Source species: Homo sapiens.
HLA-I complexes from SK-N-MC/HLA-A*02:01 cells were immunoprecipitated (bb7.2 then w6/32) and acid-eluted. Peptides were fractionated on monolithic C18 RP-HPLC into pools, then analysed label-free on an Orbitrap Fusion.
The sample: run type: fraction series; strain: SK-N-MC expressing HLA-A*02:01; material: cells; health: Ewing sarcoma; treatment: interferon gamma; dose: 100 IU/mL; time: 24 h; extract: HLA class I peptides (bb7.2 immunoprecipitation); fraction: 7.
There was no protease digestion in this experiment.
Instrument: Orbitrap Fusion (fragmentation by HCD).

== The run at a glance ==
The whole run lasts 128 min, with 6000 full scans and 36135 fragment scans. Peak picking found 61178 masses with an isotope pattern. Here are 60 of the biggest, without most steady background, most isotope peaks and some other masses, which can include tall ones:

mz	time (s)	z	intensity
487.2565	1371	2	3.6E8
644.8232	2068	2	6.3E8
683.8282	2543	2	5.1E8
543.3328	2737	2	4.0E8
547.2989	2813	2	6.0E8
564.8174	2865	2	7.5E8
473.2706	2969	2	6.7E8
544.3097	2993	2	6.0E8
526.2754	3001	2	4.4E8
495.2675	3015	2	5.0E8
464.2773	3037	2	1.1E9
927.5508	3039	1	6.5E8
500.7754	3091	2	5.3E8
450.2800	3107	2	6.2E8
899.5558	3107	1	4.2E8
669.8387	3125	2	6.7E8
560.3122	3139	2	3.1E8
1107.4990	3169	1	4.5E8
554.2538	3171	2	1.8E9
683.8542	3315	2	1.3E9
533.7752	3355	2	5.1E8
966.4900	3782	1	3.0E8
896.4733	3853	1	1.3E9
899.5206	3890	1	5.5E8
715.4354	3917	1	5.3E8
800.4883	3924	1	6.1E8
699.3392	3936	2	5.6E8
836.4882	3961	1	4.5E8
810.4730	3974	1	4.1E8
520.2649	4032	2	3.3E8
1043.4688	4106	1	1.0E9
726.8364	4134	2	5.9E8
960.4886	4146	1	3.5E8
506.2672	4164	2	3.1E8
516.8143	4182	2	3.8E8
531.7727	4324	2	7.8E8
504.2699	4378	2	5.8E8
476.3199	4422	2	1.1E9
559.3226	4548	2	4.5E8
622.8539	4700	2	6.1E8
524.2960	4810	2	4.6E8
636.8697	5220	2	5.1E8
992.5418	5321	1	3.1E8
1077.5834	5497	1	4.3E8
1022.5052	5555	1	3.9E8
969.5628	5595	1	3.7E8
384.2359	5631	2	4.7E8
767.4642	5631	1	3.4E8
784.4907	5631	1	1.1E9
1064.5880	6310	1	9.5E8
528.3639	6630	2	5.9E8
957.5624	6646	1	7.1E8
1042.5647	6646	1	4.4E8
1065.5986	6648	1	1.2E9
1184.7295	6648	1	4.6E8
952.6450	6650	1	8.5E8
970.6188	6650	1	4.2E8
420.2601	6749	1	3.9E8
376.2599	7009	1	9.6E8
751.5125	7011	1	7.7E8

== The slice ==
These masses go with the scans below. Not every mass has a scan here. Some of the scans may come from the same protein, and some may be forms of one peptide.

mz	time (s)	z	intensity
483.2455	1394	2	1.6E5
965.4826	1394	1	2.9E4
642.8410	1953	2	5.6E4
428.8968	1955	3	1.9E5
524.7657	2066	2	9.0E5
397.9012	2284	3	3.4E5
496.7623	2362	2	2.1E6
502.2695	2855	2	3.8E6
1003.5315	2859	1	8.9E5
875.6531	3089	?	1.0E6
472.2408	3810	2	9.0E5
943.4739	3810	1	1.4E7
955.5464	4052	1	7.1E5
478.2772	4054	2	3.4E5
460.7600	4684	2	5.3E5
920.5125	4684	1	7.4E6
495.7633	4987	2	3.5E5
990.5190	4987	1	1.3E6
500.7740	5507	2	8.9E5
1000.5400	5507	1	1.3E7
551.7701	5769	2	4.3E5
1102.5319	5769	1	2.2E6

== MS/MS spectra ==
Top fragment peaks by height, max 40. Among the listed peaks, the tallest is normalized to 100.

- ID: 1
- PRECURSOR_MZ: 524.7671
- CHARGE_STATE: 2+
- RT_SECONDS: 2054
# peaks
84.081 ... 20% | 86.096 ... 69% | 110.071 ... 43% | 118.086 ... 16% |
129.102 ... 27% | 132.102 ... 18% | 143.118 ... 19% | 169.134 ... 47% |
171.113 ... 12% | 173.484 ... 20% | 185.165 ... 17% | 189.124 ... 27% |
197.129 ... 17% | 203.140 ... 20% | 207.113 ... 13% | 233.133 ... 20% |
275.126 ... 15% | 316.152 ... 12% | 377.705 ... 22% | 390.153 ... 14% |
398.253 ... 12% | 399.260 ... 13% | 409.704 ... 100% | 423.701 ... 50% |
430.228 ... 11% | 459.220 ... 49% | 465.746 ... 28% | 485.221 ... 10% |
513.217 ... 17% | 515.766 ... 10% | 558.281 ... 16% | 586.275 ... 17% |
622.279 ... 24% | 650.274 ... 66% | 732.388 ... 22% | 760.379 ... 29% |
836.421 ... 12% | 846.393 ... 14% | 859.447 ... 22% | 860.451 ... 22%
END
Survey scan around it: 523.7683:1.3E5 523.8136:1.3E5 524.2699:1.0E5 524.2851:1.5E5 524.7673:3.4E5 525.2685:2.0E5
Potential peptides:
1) M(+15.99)LDHHPVAI - 98%
Interpreted peaks: 86.096 immonium L/I; 650.274 b5; 423.701 b7++; 459.220 b8++; 110.071 immonium H; 622.279 a5; 203.140 y2; 233.133 a2; 132.102 y1; 586.275 b5-CH4SO; 513.217 b4; 197.129 b2-CH4SO; 390.153 internal DHH; 846.393 b7; 399.260 y4; 515.766 precursor-H2O++; 485.221 a4

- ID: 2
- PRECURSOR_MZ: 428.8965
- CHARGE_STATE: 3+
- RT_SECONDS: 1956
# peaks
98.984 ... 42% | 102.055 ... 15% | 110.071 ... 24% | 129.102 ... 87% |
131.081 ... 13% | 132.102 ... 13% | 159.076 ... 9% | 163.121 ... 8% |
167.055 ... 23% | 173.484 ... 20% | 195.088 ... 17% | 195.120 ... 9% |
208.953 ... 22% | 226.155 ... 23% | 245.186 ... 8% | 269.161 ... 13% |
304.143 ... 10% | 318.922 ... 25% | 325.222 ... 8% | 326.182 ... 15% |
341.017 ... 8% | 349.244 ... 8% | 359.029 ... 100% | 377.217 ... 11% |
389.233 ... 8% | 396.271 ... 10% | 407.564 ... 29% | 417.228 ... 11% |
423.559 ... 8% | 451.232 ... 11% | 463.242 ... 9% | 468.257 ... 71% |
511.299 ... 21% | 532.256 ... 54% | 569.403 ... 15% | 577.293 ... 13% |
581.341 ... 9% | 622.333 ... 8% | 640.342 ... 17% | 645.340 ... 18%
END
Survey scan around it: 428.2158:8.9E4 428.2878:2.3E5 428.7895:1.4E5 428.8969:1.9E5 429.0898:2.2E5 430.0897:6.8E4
Potential peptides:
1) RM(+15.99)IDIEGKGHL - 99%
Interpreted peaks: 468.257 b4-CH4SO; 532.256 b4; 407.564 precursor-CH4SO+++; 110.071 immonium H; 511.299 y5; 645.340 b5; 640.342 y6; 326.182 y3; 102.055 immonium E; 577.293 b10++; 269.161 y2; 132.102 y1; 417.228 b3; 377.217 y7++; 304.143 b2; 581.341 b5-CH4SO; 622.333 y6-H2O; 389.233 a3

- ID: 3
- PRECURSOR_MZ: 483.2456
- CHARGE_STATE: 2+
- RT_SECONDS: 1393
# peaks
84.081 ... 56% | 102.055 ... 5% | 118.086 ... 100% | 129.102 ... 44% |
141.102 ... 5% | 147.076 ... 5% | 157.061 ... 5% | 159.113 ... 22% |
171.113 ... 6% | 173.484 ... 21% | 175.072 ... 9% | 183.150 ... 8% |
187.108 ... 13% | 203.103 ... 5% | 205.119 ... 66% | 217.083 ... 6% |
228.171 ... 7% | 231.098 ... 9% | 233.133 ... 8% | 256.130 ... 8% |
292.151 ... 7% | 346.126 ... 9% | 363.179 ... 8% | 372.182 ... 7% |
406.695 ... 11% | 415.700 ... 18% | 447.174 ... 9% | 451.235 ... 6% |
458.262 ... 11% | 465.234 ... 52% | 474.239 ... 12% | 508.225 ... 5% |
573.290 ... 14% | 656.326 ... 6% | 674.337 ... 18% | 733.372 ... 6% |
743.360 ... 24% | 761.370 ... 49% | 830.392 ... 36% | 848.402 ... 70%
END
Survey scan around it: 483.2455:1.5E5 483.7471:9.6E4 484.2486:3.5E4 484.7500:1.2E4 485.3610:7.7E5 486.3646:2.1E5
Potential peptides:
1) KVTEDTSSV - 99%
Interpreted peaks: 118.086 y1; 848.402 b8; 205.119 y2; 84.081 immonium K-NH3; 761.370 b7; 830.392 b8-H2O; 743.360 b7-H2O; 415.700 b8-H2O++; 674.337 b6; 573.290 b5; 187.108 y2-H2O; 474.239 precursor-H2O++; 458.262 b4; 175.072 internal SS; 231.098 internal TE; 346.126 internal TED; 447.174 internal TEDT; 292.151 y3; 372.182 b7-H2O++; 228.171 b2; 656.326 b6-H2O; 733.372 a7; 217.083 internal DT; 102.055 immonium E; 203.103 internal TE-CO; 147.076 internal SS-CO; 508.225 y5; 157.061 internal SS-H2O

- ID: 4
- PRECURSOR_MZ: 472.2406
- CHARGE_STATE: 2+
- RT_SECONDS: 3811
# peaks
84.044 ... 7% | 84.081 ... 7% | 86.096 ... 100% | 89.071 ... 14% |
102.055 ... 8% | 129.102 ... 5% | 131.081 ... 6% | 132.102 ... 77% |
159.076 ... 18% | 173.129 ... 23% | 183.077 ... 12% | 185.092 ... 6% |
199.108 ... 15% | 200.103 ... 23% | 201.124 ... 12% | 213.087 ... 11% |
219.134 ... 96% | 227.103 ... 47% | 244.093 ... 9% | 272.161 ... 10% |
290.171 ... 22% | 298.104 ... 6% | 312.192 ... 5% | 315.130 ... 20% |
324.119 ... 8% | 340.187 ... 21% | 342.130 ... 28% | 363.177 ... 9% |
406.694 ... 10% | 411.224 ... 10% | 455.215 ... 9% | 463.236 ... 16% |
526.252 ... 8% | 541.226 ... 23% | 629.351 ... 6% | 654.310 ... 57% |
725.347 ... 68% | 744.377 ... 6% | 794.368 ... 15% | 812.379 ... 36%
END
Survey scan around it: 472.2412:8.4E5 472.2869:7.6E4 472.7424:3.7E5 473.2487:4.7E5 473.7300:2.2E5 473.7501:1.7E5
Potential peptides:
1) AQDPEIASL - 99%
Interpreted peaks: 86.096 immonium L/I; 219.134 y2; 132.102 y1; 725.347 b7; 654.310 b6; 227.103 internal PE; 812.379 b8; 342.130 internal DPE; 200.103 b2; 541.226 b5; 290.171 y3; 340.187 internal PEI; 315.130 b3; 159.076 internal AS; 463.236 precursor-H2O++; 794.368 b8-H2O; 199.108 internal PE-CO; 183.077 b2-NH3; 201.124 y2-H2O; 213.087 internal DP; 411.224 internal PEIA; 272.161 y3-H2O; 455.215 internal DPEI; 244.093 internal QD; 102.055 immonium E; 324.119 internal DPE-H2O; 84.044 immonium E-H2O; 131.081 internal AS-CO; 185.092 internal DP-CO; 298.104 b3-NH3; 629.351 y6; 744.377 y7

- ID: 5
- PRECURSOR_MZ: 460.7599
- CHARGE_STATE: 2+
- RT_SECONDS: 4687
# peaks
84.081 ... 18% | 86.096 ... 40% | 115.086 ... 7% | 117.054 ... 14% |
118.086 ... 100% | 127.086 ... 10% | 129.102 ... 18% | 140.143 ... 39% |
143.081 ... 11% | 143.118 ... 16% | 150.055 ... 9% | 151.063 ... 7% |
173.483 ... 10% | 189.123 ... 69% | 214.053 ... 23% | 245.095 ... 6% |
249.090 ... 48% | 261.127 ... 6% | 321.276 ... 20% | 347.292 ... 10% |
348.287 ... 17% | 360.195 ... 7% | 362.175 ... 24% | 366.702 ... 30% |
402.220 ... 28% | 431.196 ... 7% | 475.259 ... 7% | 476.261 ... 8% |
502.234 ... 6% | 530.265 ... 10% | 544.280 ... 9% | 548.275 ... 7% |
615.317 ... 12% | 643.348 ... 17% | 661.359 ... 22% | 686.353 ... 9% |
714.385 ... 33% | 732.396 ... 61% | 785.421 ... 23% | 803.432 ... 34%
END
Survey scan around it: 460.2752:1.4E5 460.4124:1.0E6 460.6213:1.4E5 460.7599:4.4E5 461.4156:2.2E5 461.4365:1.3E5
Potential peptides:
1) TM(+15.99)IVSLAAV - 95%
Interpreted peaks: 118.086 y1; 189.123 y2; 732.396 b7; 249.090 b2; 86.096 immonium L/I; 803.432 b8; 714.385 b7-H2O; 362.175 b3; 785.421 b8-H2O; 661.359 b6; 643.348 b6-H2O; 143.081 internal AA; 530.265 b5-H2O; 548.275 b5; 115.086 internal AA-CO; 360.195 internal M(+15.99)IV; 261.127 internal M(+15.99)I

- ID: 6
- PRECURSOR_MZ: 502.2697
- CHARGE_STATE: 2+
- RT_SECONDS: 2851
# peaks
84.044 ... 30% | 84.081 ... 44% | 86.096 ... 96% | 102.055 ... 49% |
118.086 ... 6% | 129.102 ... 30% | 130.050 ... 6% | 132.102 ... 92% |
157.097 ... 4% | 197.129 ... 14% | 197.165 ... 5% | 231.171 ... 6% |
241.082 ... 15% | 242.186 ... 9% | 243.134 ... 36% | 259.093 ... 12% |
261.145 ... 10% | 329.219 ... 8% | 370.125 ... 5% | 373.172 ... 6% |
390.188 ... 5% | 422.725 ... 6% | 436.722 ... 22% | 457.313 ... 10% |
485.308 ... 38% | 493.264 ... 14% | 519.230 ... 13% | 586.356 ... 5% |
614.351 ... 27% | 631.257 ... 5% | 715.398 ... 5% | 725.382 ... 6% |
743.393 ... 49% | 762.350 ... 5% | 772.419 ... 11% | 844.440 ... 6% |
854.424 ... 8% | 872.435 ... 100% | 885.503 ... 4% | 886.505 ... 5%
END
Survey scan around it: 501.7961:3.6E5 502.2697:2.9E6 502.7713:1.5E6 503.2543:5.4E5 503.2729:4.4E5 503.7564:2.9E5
Potential peptides:
1) KLSGVEEEL - 99%
Interpreted peaks: 872.435 b8; 86.096 immonium L/I; 132.102 y1; 743.393 b7; 102.055 immonium E; 84.081 immonium K-NH3; 485.308 b5; 243.134 y2-H2O; 84.044 immonium E-H2O; 129.102 internal GV-CO; 614.351 b6; 436.722 b8++; 241.082 internal EE-H2O; 493.264 precursor-H2O++; 519.230 y4; 259.093 internal EE; 457.313 a5; 261.145 y2; 242.186 b2; 854.424 b8-H2O; 329.219 b3; 373.172 internal SGVE; 844.440 a8; 725.382 b7-H2O; 715.398 a7; 762.350 y7; 390.188 y3; 586.356 a6; 157.097 internal GV

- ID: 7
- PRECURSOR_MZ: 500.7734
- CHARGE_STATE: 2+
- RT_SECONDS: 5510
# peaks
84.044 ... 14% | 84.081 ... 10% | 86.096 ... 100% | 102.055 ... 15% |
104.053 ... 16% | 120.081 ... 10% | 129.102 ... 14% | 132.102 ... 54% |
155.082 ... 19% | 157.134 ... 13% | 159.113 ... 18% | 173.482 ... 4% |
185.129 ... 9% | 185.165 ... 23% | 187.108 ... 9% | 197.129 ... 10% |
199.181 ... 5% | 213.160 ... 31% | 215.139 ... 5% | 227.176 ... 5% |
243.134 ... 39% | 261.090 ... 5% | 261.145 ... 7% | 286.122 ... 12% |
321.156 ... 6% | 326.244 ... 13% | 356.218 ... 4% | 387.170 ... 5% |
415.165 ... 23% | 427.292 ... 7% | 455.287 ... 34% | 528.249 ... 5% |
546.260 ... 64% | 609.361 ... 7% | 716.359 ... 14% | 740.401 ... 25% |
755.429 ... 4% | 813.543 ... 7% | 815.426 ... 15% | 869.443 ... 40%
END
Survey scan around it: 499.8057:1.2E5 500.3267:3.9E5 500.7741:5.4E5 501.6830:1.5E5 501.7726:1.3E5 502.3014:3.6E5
Potential peptides:
1) VLLEPGMEL - 99%
Interpreted peaks: 86.096 immonium L/I; 546.260 y5; 132.102 y1; 869.443 b8; 243.134 y2-H2O; 455.287 b4; 213.160 b2; 740.401 b7; 415.165 internal EPGM; 185.165 a2; 155.082 internal PG; 104.053 immonium M; 102.055 immonium E; 84.044 immonium E-H2O; 326.244 b3; 286.122 internal PGM; 609.361 b6; 427.292 a4; 261.145 y2; 528.249 y5-H2O; 227.176 internal LL; 199.181 internal LL-CO; 261.090 internal ME; 356.218 internal LLE

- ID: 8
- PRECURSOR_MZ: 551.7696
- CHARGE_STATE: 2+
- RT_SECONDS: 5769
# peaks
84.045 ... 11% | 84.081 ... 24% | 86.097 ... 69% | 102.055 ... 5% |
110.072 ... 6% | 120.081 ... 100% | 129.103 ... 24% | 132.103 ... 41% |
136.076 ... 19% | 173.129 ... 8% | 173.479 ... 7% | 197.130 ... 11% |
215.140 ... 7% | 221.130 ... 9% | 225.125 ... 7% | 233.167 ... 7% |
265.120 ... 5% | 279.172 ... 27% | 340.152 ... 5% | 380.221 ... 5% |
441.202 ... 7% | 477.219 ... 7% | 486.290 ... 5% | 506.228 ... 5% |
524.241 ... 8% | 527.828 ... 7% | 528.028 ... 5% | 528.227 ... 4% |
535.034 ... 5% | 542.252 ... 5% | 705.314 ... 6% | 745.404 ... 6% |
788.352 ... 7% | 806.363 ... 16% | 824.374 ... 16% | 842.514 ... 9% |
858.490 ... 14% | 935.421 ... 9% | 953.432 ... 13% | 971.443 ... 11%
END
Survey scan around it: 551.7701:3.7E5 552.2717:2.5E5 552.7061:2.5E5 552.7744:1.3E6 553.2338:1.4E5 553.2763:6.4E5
Potential peptides:
1) ELDTTYTFL - 90%
Interpreted peaks: 120.081 immonium F; 86.097 immonium L/I; 132.103 y1; 279.172 y2; 136.076 immonium Y; 806.363 b7-H2O; 824.374 b7; 953.432 b8-H2O; 971.443 b8; 84.045 immonium E-H2O; 215.140 a2; 441.202 b4-H2O; 225.125 b2-H2O; 705.314 b6-H2O; 102.055 a1; 542.252 b5-H2O; 265.120 internal TY; 340.152 b3-H2O; 380.221 y3

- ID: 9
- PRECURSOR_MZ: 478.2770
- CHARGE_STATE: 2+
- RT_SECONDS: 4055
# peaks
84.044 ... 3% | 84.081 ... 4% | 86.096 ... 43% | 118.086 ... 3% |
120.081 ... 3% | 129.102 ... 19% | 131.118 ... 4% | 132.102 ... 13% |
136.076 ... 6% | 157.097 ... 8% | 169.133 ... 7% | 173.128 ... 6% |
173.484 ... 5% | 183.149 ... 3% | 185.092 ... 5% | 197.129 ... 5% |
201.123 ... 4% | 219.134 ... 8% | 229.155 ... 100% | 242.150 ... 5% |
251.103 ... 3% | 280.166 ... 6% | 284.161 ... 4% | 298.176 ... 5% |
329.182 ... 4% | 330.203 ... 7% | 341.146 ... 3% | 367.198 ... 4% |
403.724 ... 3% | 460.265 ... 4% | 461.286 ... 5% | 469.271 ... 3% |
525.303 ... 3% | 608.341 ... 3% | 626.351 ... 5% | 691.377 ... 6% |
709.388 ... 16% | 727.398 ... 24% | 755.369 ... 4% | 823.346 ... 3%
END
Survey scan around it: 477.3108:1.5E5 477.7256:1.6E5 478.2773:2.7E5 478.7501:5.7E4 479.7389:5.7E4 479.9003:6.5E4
Potential peptides:
1) IQSPVTTPL - 95%
Interpreted peaks: 229.155 y2; 86.096 immonium L/I; 727.398 b7; 709.388 b7-H2O; 132.102 y1; 157.097 internal SP-CO; 330.203 y3; 169.133 internal PV-CO; 173.128 internal VT-CO; 280.166 internal PVT-H2O; 242.150 b2; 185.092 internal SP; 298.176 internal PVT; 626.351 b6; 197.129 internal PV; 329.182 b3; 201.123 internal VT; 284.161 internal SPV; 525.303 b5; 84.044 immonium Q-NH3; 469.271 precursor-H2O++; 608.341 b6-H2O

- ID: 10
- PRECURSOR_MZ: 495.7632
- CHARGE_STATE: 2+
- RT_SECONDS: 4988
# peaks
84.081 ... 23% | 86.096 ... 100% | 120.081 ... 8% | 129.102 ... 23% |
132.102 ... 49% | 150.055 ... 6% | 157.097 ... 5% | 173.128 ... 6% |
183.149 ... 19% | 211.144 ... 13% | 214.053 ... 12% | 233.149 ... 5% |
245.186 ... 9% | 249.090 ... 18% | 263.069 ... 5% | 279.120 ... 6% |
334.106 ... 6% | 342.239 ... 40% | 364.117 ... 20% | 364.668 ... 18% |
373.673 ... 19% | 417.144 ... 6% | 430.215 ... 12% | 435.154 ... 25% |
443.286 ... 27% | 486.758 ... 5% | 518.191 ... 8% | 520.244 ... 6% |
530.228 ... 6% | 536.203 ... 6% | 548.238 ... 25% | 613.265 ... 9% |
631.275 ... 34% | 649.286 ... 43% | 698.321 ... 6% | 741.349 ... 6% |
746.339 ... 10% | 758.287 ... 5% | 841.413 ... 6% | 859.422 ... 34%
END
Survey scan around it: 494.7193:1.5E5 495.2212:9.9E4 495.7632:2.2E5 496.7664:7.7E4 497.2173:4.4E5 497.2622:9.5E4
Potential peptides:
1) TM(+15.99)DAITPLI - 99%
Interpreted peaks: 86.096 immonium L/I; 132.102 y1; 649.286 b6; 342.239 y3; 859.422 b8; 631.275 b6-H2O; 443.286 y4; 548.238 b5; 435.154 b4; 364.117 b3; 183.149 internal PL-CO; 249.090 b2; 211.144 internal PL; 746.339 b7; 245.186 y2; 530.228 b5-H2O; 841.413 b8-H2O; 334.106 internal M(+15.99)DA; 520.244 a5; 417.144 b4-H2O; 486.758 precursor-H2O++; 263.069 internal M(+15.99)D

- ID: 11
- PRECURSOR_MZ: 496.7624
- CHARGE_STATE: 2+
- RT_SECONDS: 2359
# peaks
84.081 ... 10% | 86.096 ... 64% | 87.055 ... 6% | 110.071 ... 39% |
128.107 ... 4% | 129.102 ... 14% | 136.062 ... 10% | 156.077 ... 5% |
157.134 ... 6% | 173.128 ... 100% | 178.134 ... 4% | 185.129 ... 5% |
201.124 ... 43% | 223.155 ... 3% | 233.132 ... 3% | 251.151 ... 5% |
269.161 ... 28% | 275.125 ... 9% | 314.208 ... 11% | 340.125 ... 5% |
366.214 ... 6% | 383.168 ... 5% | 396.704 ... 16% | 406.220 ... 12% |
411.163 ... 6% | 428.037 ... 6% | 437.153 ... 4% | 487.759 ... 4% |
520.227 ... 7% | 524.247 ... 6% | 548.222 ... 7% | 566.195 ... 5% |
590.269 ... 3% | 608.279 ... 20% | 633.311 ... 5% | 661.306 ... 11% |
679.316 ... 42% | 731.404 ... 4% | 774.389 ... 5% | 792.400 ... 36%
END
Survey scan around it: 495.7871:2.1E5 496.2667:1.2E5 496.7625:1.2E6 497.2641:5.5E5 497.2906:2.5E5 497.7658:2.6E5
Potential peptides:
1) SLLASDHHL - 99%
Interpreted peaks: 173.128 a2; 86.096 immonium L/I; 201.124 b2; 679.316 y6; 110.071 immonium H; 792.400 y7; 269.161 y2; 608.279 y5; 396.704 y7++; 406.220 y3; 661.306 y6-H2O; 314.208 b3; 275.125 internal HH; 157.134 internal LA-CO; 411.163 internal ASDH; 251.151 y2-H2O; 774.389 y7-H2O; 185.129 internal LA; 340.125 internal SDH; 487.759 precursor-H2O++; 590.269 y5-H2O

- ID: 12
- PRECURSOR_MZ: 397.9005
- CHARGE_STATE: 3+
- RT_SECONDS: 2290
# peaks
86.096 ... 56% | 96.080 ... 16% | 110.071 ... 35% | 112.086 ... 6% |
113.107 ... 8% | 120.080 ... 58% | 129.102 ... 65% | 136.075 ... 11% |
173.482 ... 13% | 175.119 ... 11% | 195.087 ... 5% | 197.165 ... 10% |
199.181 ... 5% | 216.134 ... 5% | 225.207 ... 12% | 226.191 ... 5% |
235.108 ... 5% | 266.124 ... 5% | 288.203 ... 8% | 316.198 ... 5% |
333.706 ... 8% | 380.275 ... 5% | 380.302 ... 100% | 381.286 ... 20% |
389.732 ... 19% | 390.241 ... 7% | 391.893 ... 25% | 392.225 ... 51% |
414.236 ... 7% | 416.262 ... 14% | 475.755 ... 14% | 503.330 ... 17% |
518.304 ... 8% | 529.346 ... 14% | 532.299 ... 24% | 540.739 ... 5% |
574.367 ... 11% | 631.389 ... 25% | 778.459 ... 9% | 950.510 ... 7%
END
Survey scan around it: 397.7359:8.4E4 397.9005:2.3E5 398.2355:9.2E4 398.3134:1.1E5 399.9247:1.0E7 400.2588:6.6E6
Potential peptides:
1) KLGDFGASKRL - 99%
Interpreted peaks: 120.080 immonium F; 86.096 immonium L/I; 392.225 precursor-NH3+++; 631.389 y6; 391.893 precursor-H2O+++; 532.299 y10++; 389.732 y7++; 503.330 y4; 475.755 y9++; 574.367 y5; 778.459 y7; 288.203 y2; 414.236 b4; 950.510 y9; 112.086 immonium R-NH3; 316.198 y6++; 216.134 internal SK

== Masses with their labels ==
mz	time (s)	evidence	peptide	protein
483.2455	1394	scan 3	KVTEDTSSV	PCCA
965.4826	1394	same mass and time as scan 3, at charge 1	KVTEDTSSV	PCCA
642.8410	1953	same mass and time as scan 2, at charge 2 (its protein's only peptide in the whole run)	RM(+15.99)IDIEGKGHL	GEMIN5 (rests on one peptide)
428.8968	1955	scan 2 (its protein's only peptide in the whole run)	RM(+15.99)IDIEGKGHL	GEMIN5 (rests on one peptide)
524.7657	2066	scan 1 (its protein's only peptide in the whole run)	M(+15.99)LDHHPVAI	FSBP (rests on one peptide)
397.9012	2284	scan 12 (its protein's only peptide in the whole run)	KLGDFGASKRL	MAP3K2 (or a close relative) (rests on one peptide)
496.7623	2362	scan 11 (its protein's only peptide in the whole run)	SLLASDHHL	TRAPPC10 (rests on one peptide)
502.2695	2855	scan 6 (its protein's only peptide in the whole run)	KLSGVEEEL	SASS6 (rests on one peptide)
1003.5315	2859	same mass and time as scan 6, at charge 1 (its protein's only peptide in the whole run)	KLSGVEEEL	SASS6 (rests on one peptide)
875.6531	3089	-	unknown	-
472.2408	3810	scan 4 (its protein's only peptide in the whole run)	AQDPEIASL	C12orf57 (rests on one peptide)
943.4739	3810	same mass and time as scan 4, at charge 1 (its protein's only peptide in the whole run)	AQDPEIASL	C12orf57 (rests on one peptide)
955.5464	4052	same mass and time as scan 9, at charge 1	IQSPVTTPL	XPO6
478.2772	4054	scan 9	IQSPVTTPL	XPO6
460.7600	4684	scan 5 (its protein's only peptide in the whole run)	TM(+15.99)IVSLAAV	ARL6IP1 (rests on one peptide)
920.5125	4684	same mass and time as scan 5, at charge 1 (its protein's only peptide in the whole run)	TM(+15.99)IVSLAAV	ARL6IP1 (rests on one peptide)
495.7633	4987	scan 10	TM(+15.99)DAITPLI	XPO6
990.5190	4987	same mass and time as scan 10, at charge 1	TM(+15.99)DAITPLI	XPO6
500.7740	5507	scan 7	VLLEPGMEL	APOL1
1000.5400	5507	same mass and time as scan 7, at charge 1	VLLEPGMEL	APOL1
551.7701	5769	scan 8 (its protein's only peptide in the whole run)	ELDTTYTFL	CCDC171 (rests on one peptide)
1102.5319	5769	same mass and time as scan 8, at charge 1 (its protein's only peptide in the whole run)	ELDTTYTFL	CCDC171 (rests on one peptide)

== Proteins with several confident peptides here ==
- Scans 9 and 10: 2 peptides of Exportin-6 (XPO6, Q96QU8). These scans cover residues 137-145 and 657-665 of its 1125 residues.